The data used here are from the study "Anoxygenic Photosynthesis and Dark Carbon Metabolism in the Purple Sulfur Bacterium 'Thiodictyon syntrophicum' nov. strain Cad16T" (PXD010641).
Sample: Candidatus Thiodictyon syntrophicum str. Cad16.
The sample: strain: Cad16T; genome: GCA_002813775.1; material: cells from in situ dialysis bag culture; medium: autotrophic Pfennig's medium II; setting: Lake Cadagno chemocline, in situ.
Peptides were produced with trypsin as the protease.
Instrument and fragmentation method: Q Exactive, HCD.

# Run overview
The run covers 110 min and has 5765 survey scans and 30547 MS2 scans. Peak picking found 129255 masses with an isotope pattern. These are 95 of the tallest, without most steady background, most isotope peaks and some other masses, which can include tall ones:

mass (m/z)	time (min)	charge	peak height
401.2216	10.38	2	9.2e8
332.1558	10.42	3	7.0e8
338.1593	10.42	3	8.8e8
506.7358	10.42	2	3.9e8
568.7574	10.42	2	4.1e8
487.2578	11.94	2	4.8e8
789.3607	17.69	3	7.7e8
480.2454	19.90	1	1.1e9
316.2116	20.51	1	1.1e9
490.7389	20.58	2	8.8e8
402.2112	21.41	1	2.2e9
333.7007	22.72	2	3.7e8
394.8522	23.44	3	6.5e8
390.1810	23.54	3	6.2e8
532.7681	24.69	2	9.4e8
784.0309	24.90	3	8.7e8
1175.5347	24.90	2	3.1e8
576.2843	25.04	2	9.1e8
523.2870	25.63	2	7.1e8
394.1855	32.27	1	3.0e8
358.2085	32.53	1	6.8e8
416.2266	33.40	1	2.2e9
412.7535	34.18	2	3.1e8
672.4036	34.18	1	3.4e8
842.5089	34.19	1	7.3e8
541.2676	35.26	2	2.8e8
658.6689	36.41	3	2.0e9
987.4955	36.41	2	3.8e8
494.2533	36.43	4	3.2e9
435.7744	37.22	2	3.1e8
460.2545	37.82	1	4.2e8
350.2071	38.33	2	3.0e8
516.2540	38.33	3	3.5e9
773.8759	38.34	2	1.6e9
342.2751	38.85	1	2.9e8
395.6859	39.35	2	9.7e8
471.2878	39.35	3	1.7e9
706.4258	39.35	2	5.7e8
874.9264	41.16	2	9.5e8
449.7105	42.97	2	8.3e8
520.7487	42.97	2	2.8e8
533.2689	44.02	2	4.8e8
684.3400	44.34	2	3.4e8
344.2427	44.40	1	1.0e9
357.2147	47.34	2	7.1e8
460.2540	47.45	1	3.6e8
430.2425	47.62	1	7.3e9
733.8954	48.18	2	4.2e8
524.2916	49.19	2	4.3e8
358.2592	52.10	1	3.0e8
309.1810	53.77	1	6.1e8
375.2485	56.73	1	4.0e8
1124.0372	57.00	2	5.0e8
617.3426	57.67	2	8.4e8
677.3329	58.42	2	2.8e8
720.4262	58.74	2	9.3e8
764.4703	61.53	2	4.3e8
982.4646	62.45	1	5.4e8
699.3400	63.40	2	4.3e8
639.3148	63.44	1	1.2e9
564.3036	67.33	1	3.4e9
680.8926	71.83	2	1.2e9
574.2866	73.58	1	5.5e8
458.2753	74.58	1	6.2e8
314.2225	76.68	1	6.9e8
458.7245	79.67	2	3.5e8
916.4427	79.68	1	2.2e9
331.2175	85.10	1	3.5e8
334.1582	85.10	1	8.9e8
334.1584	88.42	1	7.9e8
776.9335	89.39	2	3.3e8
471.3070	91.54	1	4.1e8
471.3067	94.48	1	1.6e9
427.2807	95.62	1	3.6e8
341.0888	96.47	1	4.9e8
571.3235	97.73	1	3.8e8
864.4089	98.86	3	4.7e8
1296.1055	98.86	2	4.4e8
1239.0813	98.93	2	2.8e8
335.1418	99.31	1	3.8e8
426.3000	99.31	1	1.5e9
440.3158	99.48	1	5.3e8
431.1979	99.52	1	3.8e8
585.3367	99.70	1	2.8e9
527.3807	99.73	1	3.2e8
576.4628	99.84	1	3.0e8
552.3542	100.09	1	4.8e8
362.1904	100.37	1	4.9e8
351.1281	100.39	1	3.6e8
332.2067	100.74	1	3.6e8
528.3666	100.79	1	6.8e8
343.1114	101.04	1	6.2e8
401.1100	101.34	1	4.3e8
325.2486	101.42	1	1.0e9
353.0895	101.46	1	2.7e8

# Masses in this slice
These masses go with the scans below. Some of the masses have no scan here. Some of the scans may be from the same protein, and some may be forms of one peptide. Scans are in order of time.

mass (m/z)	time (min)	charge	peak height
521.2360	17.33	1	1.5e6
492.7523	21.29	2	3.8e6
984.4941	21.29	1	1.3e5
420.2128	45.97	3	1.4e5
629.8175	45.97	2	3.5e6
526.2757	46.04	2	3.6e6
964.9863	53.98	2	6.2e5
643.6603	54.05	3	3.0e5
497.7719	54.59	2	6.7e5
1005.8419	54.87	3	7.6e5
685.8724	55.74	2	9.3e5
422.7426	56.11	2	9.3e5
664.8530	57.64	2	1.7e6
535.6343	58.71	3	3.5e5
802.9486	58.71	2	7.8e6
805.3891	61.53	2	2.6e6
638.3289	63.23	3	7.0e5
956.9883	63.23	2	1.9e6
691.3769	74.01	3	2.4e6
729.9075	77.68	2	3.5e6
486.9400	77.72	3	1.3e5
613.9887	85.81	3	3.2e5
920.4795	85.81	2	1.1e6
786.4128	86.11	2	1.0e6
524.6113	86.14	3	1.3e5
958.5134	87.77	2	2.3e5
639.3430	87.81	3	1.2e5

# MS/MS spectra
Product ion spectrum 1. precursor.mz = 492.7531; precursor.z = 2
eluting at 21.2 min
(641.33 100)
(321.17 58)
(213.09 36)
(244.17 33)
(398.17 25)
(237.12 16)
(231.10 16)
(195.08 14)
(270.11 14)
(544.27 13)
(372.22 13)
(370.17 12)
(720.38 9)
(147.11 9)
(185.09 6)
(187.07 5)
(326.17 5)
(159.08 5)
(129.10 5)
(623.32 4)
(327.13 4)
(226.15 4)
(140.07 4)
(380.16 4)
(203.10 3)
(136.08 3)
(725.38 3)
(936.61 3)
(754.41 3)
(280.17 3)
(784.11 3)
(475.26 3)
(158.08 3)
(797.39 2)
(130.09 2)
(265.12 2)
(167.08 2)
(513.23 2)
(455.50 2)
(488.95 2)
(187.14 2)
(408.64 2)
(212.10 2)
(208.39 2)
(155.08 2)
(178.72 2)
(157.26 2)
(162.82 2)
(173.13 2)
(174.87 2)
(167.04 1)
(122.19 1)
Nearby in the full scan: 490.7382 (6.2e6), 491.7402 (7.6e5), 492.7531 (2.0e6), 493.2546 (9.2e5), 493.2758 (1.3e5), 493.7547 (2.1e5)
Potential peptides:
1) ETIPGDGAPK, firm
From: Protein-export membrane protein SecG (THSYN_24485, A0A2K8UEB8, Candidatus Thiodictyon)
Annotated peaks: y1 (147.11); y2 (244.17); y4 (372.22); y6 (544.27); y7 (641.33); y7^2 (321.17); y8 (754.41); b2 (231.10); y1-18 (129.10); y1-17 (130.09); y2-18 (226.15); y7-18 (623.32); b2-18 (213.09); b3-18 (326.17); a2 (203.10); int(PG) (155.08); int(PGD) (270.11); int(PGDG) (327.13); int(PGDGA) (398.17)

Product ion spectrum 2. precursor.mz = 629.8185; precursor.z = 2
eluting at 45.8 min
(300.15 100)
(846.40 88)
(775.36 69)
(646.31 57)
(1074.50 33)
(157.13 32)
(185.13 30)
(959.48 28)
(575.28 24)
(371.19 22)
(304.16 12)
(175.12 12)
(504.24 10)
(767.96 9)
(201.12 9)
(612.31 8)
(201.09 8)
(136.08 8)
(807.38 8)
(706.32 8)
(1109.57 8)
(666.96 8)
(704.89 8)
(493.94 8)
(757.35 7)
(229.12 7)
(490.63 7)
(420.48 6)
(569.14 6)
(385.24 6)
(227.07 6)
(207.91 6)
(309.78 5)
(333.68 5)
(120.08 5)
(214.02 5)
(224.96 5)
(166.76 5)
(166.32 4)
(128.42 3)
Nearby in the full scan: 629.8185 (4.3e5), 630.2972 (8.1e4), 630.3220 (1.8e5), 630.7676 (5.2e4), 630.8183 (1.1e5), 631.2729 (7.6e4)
Potential peptides:
1) LADLAEAAAEER, firm
From: ATP-dependent protease ATPase subunit HslU (hslU, A0A2K8U7Q3, Candidatus Thiodictyon)
Annotated peaks: y1 (175.12); y2 (304.16); y4 (504.24); y5 (575.28); y6 (646.31); y7 (775.36); y8 (846.40); y9 (959.48); y10 (1074.50); b2 (185.13); b3 (300.15); y7-18 (757.35); a2 (157.13); int(AE) (201.09); int(DL-28) (201.12); int(DL) (229.12); int(ADLA) (371.19)

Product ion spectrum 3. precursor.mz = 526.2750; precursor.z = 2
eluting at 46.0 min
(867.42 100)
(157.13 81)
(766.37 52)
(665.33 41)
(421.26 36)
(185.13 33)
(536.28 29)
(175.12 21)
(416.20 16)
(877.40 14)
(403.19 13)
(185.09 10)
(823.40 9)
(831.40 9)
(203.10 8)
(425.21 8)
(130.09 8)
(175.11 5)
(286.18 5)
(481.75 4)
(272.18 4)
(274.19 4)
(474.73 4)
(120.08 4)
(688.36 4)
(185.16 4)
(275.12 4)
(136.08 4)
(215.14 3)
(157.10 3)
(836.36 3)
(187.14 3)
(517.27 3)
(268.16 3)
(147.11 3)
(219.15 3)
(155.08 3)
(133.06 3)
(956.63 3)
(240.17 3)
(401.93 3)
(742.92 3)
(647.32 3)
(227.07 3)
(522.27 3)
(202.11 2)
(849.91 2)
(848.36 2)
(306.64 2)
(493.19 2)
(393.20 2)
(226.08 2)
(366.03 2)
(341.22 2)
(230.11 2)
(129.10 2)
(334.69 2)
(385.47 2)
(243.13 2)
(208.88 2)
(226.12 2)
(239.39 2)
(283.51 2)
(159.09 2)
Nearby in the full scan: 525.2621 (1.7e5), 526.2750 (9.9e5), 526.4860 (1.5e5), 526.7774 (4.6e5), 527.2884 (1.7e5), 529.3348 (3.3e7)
Potential peptides:
1) ALTTEDFVR, firm
From: ATP-dependent protease ATPase subunit HslU (hslU, A0A2K8U7Q3, Candidatus Thiodictyon)
Annotated peaks: y1 (175.12); y2 (274.19); y3 (421.26); y4 (536.28); y5 (665.33); y6 (766.37); y7 (867.42); b2 (185.13); b3 (286.18); y5-18 (647.32); y7-18^2 (425.21); y8-18^2 (481.75); b3-18 (268.16); a2 (157.13); precursor-18^2 (517.27); int(TT-28) (175.11); int(TT-18) (185.09); int(LT-28) (187.14); int(TT) (203.10); int(LT) (215.14); int(TEDF) (493.19); imm(F) (120.08)

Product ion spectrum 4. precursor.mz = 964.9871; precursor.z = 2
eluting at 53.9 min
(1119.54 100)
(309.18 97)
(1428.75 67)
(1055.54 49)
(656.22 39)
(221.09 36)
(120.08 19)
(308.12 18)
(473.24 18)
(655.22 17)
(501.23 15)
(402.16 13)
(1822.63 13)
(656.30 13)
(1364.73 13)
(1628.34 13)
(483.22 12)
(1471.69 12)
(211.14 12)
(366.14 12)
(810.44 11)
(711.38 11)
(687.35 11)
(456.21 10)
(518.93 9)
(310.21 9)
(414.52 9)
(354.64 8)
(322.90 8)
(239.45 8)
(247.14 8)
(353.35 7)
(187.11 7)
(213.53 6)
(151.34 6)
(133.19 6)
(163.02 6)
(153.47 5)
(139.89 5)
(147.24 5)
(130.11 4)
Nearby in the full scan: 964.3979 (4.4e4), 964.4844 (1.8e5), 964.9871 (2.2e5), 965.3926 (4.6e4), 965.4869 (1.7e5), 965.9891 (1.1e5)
Potential peptides:
1) AAGSDVPIVPGATM(ox)DSTPVK, tentative
From: Protein-export membrane protein SecG (THSYN_24485, A0A2K8UEB8, Candidatus Thiodictyon), if the peptide is right
Annotated peaks: y11 (1119.54); y14 (1428.75); b5 (402.16); b6 (501.23); b8 (711.38); b9 (810.44); y11-64 (1055.54); b6-18 (483.22); a6 (473.24); int(VPI) (310.21)

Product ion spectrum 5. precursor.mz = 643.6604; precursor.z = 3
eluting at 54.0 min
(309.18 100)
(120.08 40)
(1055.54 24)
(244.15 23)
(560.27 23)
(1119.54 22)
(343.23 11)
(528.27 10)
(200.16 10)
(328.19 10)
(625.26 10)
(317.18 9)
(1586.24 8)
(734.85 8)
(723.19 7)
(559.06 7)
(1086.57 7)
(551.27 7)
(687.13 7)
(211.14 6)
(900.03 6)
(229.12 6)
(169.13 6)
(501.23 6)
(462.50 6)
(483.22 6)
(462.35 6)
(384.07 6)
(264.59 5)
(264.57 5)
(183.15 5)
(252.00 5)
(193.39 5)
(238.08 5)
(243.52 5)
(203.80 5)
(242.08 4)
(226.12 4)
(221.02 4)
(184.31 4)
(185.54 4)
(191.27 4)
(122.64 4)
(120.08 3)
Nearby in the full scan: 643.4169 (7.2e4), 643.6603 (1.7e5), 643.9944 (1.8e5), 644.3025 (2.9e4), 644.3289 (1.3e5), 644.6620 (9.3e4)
Potential peptides:
1) AAGSDVPIVPGATM(ox)DSTPVK, tentative
From: Protein-export membrane protein SecG (THSYN_24485, A0A2K8UEB8, Candidatus Thiodictyon), if the peptide is right
Annotated peaks: y3 (343.23); y11 (1119.54); y11^2 (560.27); b6 (501.23); y11-64 (1055.54); y11-64^2 (528.27); y11-18^2 (551.27); b6-18 (483.22)

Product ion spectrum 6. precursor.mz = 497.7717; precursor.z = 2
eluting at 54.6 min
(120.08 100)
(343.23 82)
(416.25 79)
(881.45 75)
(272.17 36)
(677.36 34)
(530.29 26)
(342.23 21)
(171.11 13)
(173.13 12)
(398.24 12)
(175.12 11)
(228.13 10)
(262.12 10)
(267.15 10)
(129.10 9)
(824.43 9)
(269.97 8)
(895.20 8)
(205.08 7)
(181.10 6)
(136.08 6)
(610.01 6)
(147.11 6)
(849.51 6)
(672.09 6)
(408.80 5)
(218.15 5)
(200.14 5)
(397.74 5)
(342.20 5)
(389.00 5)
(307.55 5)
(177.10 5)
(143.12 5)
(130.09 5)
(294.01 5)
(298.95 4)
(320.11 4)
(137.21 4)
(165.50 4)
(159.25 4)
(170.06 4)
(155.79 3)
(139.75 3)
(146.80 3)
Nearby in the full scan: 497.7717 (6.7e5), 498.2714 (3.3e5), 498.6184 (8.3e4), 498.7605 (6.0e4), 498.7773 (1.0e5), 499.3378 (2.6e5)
Potential peptides:
1) IGFFNPTAK, firm
From: Small ribosomal subunit protein bS16 (rpsP, A0A2K8UFB6, Candidatus Thiodictyon)
Annotated peaks: y1 (147.11); y2 (218.15); y4 (416.25); y5 (530.29); y6 (677.36); y7 (824.43); y8 (881.45); b2 (171.11); y1-18 (129.10); y1-17 (130.09); y2-18 (200.14); y4-18 (398.24); a2 (143.12); int(FN) (262.12); imm(F) (120.08)

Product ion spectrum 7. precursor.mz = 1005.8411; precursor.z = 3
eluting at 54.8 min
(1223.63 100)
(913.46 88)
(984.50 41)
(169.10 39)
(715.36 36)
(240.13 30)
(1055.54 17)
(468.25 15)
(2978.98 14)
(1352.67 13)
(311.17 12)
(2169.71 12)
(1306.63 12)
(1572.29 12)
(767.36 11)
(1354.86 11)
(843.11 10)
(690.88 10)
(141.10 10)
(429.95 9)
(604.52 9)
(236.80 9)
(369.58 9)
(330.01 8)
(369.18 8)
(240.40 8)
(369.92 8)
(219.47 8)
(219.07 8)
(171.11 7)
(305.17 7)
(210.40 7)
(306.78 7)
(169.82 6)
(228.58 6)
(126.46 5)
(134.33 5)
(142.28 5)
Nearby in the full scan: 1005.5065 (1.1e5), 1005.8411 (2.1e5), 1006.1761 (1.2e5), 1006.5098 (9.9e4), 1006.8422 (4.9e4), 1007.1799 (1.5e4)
Potential peptides:
1) VQTLDQQAPQGSAPAVAEPAAAPTPSPTADK picked at isotope +1, tentative
From: Protein-export membrane protein SecG (THSYN_24485, A0A2K8UEB8, Candidatus Thiodictyon), if the peptide is right
Annotated peaks: y7 (715.36); y9 (913.46); y10 (984.50); y11 (1055.54); y13 (1223.63); y14 (1352.67); b3-18 (311.17); b13-18 (1306.63); int(AP-28) (141.10); int(AP) (169.10); int(AV) (171.11); int(APA) (240.13); int(AEPA) (369.18); int(PAVAE) (468.25)

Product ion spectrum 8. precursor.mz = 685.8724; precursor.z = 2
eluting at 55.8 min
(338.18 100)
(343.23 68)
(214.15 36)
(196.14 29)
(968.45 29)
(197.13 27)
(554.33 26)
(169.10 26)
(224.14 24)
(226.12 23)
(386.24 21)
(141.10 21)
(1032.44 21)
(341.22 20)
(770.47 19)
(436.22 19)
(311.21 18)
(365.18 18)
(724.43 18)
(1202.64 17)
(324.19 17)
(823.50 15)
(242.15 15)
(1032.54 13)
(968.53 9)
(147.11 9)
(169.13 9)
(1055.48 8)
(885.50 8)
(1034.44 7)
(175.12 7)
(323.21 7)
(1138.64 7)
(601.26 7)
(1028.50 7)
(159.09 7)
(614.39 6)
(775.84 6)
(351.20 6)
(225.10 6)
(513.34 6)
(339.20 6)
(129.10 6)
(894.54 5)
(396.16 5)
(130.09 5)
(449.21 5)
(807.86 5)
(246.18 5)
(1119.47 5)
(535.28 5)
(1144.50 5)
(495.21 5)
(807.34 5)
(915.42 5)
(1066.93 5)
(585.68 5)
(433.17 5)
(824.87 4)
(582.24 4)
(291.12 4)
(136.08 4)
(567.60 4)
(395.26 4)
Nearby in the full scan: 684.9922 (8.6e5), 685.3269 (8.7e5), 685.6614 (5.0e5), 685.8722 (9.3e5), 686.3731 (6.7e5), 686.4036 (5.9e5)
Potential peptides:
1) PAGLM(ox)DGVTGLPVK, firm
From: Protein-export membrane protein SecG (THSYN_24485, A0A2K8UEB8, Candidatus Thiodictyon)
Annotated peaks: y1 (147.11); y2 (246.18); y3 (343.23); y5 (513.34); y6 (614.39); y8 (770.47); y9 (885.50); y10 (1032.54); y12 (1202.64); b2 (169.10); b3 (226.12); b4 (339.20); b6 (601.26); b10 (915.42); b11 (1028.50); y1-18 (129.10); y1-17 (130.09); y10-64 (968.53); y12-64 (1138.64); a2 (141.10); a4 (311.21); int(AGL) (242.15); int(GLM(ox)D) (433.17)

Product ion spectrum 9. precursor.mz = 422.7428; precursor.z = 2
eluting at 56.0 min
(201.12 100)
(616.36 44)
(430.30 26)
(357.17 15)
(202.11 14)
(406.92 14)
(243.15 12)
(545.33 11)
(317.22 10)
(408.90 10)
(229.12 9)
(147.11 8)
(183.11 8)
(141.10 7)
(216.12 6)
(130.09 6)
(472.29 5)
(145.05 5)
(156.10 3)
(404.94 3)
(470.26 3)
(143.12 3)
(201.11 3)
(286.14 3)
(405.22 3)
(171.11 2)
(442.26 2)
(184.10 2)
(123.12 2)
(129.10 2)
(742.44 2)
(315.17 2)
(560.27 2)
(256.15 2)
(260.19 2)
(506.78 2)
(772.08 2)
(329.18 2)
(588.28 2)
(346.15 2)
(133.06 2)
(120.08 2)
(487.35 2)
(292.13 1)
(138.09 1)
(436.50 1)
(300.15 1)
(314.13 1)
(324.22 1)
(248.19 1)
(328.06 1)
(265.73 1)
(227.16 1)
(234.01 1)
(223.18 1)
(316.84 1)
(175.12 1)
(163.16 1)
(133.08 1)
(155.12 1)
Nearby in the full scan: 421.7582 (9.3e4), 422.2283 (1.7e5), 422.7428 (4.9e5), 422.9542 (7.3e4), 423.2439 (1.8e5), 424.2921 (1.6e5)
Potential peptides:
1) DLADIGIK, firm
From: ATP-dependent protease ATPase subunit HslU (hslU, A0A2K8U7Q3, Candidatus Thiodictyon)
Annotated peaks: y1 (147.11); y2 (260.19); y3 (317.22); y4 (430.30); y5 (545.33); y6 (616.36); b2 (229.12); b3 (300.15); y1-18 (129.10); y1-17 (130.09); a2 (201.12); int(IG-28) (143.12); int(IG) (171.11); int(DIG) (286.14); int(ADIG) (357.17)

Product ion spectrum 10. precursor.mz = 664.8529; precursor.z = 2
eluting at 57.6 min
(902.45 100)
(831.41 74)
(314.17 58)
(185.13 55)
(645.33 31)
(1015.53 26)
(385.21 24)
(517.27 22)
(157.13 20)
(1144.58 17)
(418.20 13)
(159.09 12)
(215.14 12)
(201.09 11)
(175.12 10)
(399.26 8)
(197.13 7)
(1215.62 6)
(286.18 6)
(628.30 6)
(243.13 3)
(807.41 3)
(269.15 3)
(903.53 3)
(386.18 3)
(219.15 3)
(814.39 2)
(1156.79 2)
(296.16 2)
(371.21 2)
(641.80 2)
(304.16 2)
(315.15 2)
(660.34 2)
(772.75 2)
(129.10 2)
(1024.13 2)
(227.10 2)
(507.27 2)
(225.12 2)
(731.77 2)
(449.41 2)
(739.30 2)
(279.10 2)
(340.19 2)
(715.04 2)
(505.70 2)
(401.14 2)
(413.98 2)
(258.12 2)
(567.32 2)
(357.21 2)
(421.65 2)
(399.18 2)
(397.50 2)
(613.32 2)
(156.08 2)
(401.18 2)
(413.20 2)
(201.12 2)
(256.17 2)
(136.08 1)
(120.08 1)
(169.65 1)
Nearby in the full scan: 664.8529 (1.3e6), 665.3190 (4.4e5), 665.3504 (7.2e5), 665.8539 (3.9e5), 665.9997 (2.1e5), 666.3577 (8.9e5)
Potential peptides:
1) LAEIAWQVNER, firm
From: ATP-dependent protease ATPase subunit HslU (hslU, A0A2K8U7Q3, Candidatus Thiodictyon)
Annotated peaks: y1 (175.12); y2 (304.16); y3 (418.20); y4 (517.27); y5 (645.33); y6 (831.41); y7 (902.45); y8 (1015.53); y9 (1144.58); y10 (1215.62); b2 (185.13); b3 (314.17); y3-17 (401.18); y5-17 (628.30); y6-17 (814.39); b3-18 (296.16); a2 (157.13); a3 (286.18); int(AE) (201.09); int(EI-28) (215.14); int(EI-18) (225.12); int(EI) (243.13); int(AW) (258.12); int(WQ) (315.15); int(IAW) (371.21); int(AEIA) (385.21); int(AWQ) (386.18); imm(W) (159.09)

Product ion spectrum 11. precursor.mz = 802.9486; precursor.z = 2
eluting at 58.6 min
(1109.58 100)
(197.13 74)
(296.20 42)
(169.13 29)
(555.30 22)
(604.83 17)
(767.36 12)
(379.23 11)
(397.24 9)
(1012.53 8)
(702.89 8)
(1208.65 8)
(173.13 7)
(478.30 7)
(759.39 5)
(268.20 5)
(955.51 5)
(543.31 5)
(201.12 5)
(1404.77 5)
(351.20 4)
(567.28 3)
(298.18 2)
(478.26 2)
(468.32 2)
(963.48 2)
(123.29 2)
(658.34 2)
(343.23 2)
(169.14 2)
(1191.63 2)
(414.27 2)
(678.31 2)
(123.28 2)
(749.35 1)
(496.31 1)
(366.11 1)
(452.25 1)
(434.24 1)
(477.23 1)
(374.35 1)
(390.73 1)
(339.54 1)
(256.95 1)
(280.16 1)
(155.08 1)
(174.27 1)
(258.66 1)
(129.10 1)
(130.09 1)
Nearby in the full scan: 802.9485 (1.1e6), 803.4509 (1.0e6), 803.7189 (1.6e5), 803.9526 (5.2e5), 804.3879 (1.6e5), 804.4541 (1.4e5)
Potential peptides:
1) TVPVVPGPVTDEAPVK, firm
From: Protein-export membrane protein SecG (THSYN_24485, A0A2K8UEB8, Candidatus Thiodictyon)
Annotated peaks: y3 (343.23); y4 (414.27); y5 (543.31); y6 (658.34); y7 (759.39); y9 (955.51); y9^2 (478.26); y10 (1012.53); y11 (1109.58); y11^2 (555.30); y12 (1208.65); y12^2 (604.83); y14 (1404.77); y14^2 (702.89); b2 (201.12); b3 (298.18); b4 (397.24); b5 (496.31); b12 (1191.63); y1-18 (129.10); y1-17 (130.09); b3-18 (280.16); b4-18 (379.23); b5-18 (478.30); a2 (173.13); a5 (468.32); int(PG) (155.08); int(VP-28) (169.13); int(VP) (197.13); int(VPV) (296.20); int(VPGP) (351.20); int(PGPVT) (452.25); int(PGPVTD) (567.28)

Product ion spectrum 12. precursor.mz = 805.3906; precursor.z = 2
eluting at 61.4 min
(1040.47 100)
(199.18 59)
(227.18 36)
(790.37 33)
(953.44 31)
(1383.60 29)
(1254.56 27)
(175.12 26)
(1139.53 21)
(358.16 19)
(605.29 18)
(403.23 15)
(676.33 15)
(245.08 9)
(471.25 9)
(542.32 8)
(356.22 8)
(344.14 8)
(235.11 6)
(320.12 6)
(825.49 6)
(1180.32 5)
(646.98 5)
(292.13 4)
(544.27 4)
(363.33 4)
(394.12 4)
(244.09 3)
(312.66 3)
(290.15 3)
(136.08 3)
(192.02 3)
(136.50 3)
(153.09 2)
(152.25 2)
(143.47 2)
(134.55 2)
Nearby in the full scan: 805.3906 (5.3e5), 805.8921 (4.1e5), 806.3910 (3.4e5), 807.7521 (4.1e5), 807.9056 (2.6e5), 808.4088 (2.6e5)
Potential peptides:
1) LLEDVSYNASDLDR, firm
From: ATP-dependent protease ATPase subunit HslU (hslU, A0A2K8U7Q3, Candidatus Thiodictyon)
Annotated peaks: y1 (175.12); y2 (290.15); y3 (403.23); y5 (605.29); y6 (676.33); y7 (790.37); y8 (953.44); y9 (1040.47); y10 (1139.53); y11 (1254.56); y12 (1383.60); b2 (227.18); b3 (356.22); b4 (471.25); a2 (199.18); int(ED) (245.08); int(EDV) (344.14); int(LED) (358.16); imm(Y) (136.08)

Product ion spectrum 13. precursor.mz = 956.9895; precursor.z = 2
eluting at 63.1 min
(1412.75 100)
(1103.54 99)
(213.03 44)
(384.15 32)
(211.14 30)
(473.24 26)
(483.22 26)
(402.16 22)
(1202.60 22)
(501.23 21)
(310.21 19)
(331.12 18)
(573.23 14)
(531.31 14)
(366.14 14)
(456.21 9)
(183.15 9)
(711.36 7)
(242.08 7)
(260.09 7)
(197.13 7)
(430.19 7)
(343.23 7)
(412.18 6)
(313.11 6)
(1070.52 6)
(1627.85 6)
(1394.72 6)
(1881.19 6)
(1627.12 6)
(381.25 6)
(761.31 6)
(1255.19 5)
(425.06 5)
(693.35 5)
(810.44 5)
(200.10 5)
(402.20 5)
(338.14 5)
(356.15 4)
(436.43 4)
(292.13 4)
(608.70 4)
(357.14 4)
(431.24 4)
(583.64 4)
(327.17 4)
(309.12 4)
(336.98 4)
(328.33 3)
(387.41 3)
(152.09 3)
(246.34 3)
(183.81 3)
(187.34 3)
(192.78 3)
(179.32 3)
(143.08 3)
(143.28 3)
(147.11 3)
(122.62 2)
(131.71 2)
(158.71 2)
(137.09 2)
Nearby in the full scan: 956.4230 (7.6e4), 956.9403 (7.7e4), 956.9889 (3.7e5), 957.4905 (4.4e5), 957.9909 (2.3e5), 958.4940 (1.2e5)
Potential peptides:
1) AAGSDVPIVPGATMDSTPVK, good
From: Protein-export membrane protein SecG (THSYN_24485, A0A2K8UEB8, Candidatus Thiodictyon)
Annotated peaks: y1 (147.11); y3 (343.23); y5 (531.31); y11 (1103.54); y12 (1202.60); y14 (1412.75); b2 (143.08); b3 (200.10); b5 (402.16); b6 (501.23); b8 (711.36); b9 (810.44); y14-18 (1394.72); b5-18 (384.15); b6-18 (483.22); b8-18 (693.35); a6 (473.24); int(PI-28) (183.15); int(VP) (197.13); int(PI) (211.14); int(GSD-18) (242.08); int(GSD) (260.09); int(VPI) (310.21); int(PGAT) (327.17); int(AGSD) (331.12); int(PGATMD) (573.23)

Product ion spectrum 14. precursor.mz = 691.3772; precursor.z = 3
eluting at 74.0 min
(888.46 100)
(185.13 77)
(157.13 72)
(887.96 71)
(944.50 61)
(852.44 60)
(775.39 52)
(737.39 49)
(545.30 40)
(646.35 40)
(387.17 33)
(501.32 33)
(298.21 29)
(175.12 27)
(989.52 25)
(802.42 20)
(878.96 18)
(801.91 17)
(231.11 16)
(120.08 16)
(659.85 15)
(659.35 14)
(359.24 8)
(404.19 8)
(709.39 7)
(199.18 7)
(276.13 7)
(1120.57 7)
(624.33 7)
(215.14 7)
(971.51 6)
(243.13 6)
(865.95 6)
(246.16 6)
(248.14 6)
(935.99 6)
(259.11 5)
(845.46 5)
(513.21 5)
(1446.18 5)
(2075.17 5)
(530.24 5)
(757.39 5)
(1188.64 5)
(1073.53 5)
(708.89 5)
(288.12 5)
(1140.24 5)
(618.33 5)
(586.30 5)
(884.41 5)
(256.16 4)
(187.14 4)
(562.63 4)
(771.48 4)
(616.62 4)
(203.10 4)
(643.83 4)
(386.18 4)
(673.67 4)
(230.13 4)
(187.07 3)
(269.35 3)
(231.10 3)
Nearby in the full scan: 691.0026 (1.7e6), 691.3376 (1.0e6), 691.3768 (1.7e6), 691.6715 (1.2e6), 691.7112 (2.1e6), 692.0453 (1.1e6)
Potential peptides:
1) ALLATEGVNLEFTPDGIRR, firm
From: ATP-dependent protease ATPase subunit HslU (hslU, A0A2K8U7Q3, Candidatus Thiodictyon)
Annotated peaks: y1 (175.12); y4 (501.32); y11^2 (659.35); y12^2 (708.89); y13^2 (737.39); y14^2 (801.91); y15^2 (852.44); y16^2 (887.96); y17^2 (944.50); b2 (185.13); b3 (298.21); y16-18^2 (878.96); y17-17^2 (935.99); a2 (157.13); int(EG) (187.07); int(TE-28) (203.10); int(LE-28) (215.14); int(TE) (231.10); int(LE) (243.13); int(TEG) (288.12); imm(F) (120.08); y11^2 M+1 (659.85); y12^2 M+1 (709.39); y14^2 M+1 (802.42); y16^2 M+1 (888.46)

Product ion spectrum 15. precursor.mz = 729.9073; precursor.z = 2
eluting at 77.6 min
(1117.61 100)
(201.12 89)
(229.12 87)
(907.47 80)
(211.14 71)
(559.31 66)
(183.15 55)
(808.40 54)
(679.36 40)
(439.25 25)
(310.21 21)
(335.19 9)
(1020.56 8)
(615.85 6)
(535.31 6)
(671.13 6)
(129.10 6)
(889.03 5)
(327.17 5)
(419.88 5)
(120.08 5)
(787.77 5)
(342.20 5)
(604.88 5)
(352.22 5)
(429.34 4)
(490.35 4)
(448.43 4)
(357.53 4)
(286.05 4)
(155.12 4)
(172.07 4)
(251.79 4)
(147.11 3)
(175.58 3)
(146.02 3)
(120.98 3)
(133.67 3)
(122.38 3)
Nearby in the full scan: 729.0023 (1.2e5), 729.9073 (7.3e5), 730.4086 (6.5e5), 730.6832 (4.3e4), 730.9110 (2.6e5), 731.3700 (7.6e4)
Potential peptides:
1) DLLPLVEGSTVSTK, firm
From: ATP-dependent protease ATPase subunit HslU (hslU, A0A2K8U7Q3, Candidatus Thiodictyon)
Annotated peaks: y1 (147.11); y3 (335.19); y5 (535.31); y7 (679.36); y8 (808.40); y9 (907.47); y10 (1020.56); y11 (1117.61); y11^2 (559.31); y12^2 (615.85); b2 (229.12); b3 (342.20); b4 (439.25); y1-18 (129.10); a2 (201.12); int(LP-28) (183.15); int(LP) (211.14); int(PLV) (310.21)

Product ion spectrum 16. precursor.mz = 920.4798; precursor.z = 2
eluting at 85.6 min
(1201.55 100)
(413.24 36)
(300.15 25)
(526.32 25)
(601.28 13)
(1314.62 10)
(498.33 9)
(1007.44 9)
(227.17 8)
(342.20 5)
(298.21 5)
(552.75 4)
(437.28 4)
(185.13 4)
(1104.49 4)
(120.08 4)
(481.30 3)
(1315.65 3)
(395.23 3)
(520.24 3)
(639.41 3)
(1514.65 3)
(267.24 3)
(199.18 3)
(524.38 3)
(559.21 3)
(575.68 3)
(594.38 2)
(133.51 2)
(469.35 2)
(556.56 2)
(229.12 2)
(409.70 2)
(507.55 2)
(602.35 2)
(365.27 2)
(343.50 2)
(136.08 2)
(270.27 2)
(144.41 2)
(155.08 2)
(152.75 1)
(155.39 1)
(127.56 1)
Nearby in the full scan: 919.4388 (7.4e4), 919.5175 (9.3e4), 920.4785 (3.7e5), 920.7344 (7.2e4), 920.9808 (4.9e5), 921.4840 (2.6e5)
Potential peptides:
1) ILDALLPPPGGFEEESR, firm
From: ATP-dependent protease ATPase subunit HslU (hslU, A0A2K8U7Q3, Candidatus Thiodictyon)
Annotated peaks: y4 (520.24); y9 (1007.44); y10 (1104.49); y10^2 (552.75); y11 (1201.55); y11^2 (601.28); y12 (1314.62); b2 (227.17); b3 (342.20); b4 (413.24); b5 (526.32); b6 (639.41); b4-18 (395.23); a2 (199.18); a5 (498.33); int(PG) (155.08); int(AL) (185.13); int(LD) (229.12); int(ALL) (298.21); int(LDA) (300.15); imm(F) (120.08)

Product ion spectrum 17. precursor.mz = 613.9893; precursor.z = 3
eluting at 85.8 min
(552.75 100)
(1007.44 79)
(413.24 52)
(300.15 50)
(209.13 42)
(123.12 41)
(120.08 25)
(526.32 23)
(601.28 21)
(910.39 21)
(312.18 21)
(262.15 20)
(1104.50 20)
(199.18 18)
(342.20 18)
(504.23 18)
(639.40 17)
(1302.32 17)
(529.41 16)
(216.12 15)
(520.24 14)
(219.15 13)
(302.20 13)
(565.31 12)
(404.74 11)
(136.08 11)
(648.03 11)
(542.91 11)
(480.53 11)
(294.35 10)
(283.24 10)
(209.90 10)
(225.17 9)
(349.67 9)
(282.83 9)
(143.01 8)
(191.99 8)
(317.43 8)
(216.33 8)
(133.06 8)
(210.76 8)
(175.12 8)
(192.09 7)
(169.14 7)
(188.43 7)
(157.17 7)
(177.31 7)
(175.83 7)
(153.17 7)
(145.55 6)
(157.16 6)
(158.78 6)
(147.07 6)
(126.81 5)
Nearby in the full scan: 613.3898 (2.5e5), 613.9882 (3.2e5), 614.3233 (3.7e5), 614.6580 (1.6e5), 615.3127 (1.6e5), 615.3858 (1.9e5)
The same neutral mass as scan 16, at another charge and at about the same time. Shared peaks include scan 16's b4, b5, b6, y4, y9, y10, y10^2 and y11^2.
Potential peptides:
1) ILDALLPPPGGFEEESR, firm
From: ATP-dependent protease ATPase subunit HslU (hslU, A0A2K8U7Q3, Candidatus Thiodictyon)
Annotated peaks: y1 (175.12); y2 (262.15); y4 (520.24); y8 (910.39); y9 (1007.44); y9^2 (504.23); y10 (1104.50); y10^2 (552.75); y11^2 (601.28); b3 (342.20); b4 (413.24); b5 (526.32); b6 (639.40); a2 (199.18); int(LDA) (300.15); imm(F) (120.08)

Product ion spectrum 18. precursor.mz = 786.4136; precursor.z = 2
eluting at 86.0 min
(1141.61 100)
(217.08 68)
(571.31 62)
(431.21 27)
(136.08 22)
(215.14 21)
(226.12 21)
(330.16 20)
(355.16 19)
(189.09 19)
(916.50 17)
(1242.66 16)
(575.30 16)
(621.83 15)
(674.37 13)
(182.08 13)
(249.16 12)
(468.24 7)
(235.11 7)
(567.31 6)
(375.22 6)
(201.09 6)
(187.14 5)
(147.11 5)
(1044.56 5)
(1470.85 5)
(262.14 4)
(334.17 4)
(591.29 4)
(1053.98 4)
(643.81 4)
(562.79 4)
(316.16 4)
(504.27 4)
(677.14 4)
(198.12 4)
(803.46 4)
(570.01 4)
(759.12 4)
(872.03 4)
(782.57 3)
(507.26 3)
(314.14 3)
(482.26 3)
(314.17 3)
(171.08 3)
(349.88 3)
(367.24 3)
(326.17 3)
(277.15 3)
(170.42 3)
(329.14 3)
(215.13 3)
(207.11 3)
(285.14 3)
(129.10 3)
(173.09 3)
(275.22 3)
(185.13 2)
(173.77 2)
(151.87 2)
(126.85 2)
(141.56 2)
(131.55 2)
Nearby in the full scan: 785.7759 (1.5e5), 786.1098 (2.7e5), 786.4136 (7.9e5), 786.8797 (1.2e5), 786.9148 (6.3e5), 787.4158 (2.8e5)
Potential peptides:
1) SEITPQEIVAELDK, firm
From: ATP-dependent protease ATPase subunit HslU (hslU, A0A2K8U7Q3, Candidatus Thiodictyon)
Annotated peaks: y1 (147.11); y2 (262.14); y3 (375.22); y4 (504.27); y5 (575.30); y6 (674.37); y8 (916.50); y9 (1044.56); y10 (1141.61); y10^2 (571.31); y11 (1242.66); y11^2 (621.83); b2 (217.08); b3 (330.16); b4 (431.21); y1-18 (129.10); y10-17^2 (562.79); a2 (189.09); int(AE-28) (173.09); int(IT-28) (187.14); int(PQ-28) (198.12); int(AE) (201.09); int(IT) (215.14); int(PQ) (226.12); int(AEL) (314.17); int(PQE) (355.16); int(PQEI) (468.24); int(PQEIV) (567.31)

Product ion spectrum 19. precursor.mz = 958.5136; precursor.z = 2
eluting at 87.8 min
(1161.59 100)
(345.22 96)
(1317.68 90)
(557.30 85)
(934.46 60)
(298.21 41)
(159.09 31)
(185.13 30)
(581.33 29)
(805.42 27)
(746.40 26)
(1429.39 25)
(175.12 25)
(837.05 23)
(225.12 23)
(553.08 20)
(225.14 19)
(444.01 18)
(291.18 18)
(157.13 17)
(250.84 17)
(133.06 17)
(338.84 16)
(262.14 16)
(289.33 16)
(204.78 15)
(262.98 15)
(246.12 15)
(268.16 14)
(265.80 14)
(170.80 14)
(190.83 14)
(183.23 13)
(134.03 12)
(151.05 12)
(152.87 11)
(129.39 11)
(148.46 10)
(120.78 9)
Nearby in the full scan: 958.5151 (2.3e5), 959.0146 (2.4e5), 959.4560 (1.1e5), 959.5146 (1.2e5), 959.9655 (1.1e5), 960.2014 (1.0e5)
Compared with scan 14, the neutral mass is about 156.10 Da lighter. Shared peaks include scan 14's b2, b3 and y1. Moved by the same mass: scan 14's y4 to 345.22 (y3 here).
Potential peptides:
1) ALLATEGVNLEFTPDGIR, firm
From: ATP-dependent protease ATPase subunit HslU (hslU, A0A2K8U7Q3, Candidatus Thiodictyon)
Annotated peaks: y1 (175.12); y3 (345.22); y5 (557.30); y7 (805.42); y8 (934.46); y10 (1161.59); y12 (1317.68); b2 (185.13); b3 (298.21); b6-18 (581.33); a2 (157.13)

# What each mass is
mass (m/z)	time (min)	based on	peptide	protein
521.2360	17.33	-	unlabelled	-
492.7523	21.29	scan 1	ETIPGDGAPK	Protein-export membrane protein SecG (A0A2K8UEB8)
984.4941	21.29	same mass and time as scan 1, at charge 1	ETIPGDGAPK	Protein-export membrane protein SecG (A0A2K8UEB8)
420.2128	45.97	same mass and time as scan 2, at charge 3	LADLAEAAAEER	hslU
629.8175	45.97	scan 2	LADLAEAAAEER	hslU
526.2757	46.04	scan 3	ALTTEDFVR	hslU
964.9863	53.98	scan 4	AAGSDVPIVPGATM(ox)DSTPVK (uncertain)	Protein-export membrane protein SecG (A0A2K8UEB8), if the peptide is right
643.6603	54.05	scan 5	AAGSDVPIVPGATM(ox)DSTPVK (uncertain)	Protein-export membrane protein SecG (A0A2K8UEB8), if the peptide is right
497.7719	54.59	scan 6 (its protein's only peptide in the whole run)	IGFFNPTAK	rpsP (rests on one peptide)
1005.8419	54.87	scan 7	VQTLDQQAPQGSAPAVAEPAAAPTPSPTADK picked at isotope +1 (uncertain)	Protein-export membrane protein SecG (A0A2K8UEB8), if the peptide is right
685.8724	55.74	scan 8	PAGLM(ox)DGVTGLPVK	Protein-export membrane protein SecG (A0A2K8UEB8)
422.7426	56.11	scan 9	DLADIGIK	hslU
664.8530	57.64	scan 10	LAEIAWQVNER	hslU
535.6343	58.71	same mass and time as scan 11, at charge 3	TVPVVPGPVTDEAPVK	Protein-export membrane protein SecG (A0A2K8UEB8)
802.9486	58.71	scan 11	TVPVVPGPVTDEAPVK	Protein-export membrane protein SecG (A0A2K8UEB8)
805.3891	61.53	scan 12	LLEDVSYNASDLDR	hslU
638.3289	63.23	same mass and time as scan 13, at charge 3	AAGSDVPIVPGATMDSTPVK	Protein-export membrane protein SecG (A0A2K8UEB8)
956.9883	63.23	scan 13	AAGSDVPIVPGATMDSTPVK	Protein-export membrane protein SecG (A0A2K8UEB8)
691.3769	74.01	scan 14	ALLATEGVNLEFTPDGIRR	hslU
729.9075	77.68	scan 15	DLLPLVEGSTVSTK	hslU
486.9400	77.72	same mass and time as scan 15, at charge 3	DLLPLVEGSTVSTK	hslU
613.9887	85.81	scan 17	ILDALLPPPGGFEEESR	hslU
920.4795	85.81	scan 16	ILDALLPPPGGFEEESR	hslU
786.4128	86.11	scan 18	SEITPQEIVAELDK	hslU
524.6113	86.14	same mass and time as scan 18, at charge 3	SEITPQEIVAELDK	hslU
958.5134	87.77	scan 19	ALLATEGVNLEFTPDGIR	hslU
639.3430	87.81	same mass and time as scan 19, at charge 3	ALLATEGVNLEFTPDGIR	hslU

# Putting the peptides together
- Scans 1, 8, 11 and 13: 4 peptides of Protein-export membrane protein SecG (THSYN_24485, A0A2K8UEB8, Candidatus Thiodictyon). These scans cover residues 80-93 and 133-178 of its 225 residues. Scans 4, 5 and 7 may belong here too.
- Scans 2, 3, 9, 10, 12, 14, 15, 16, 17, 18 and 19: 10 peptides of ATP-dependent protease ATPase subunit HslU (hslU, A0A2K8U7Q3, Candidatus Thiodictyon). These scans cover residues 2-15, 102-109, 119-147, 281-294, 335-343, 358-387 and 403-416 of its 444 residues.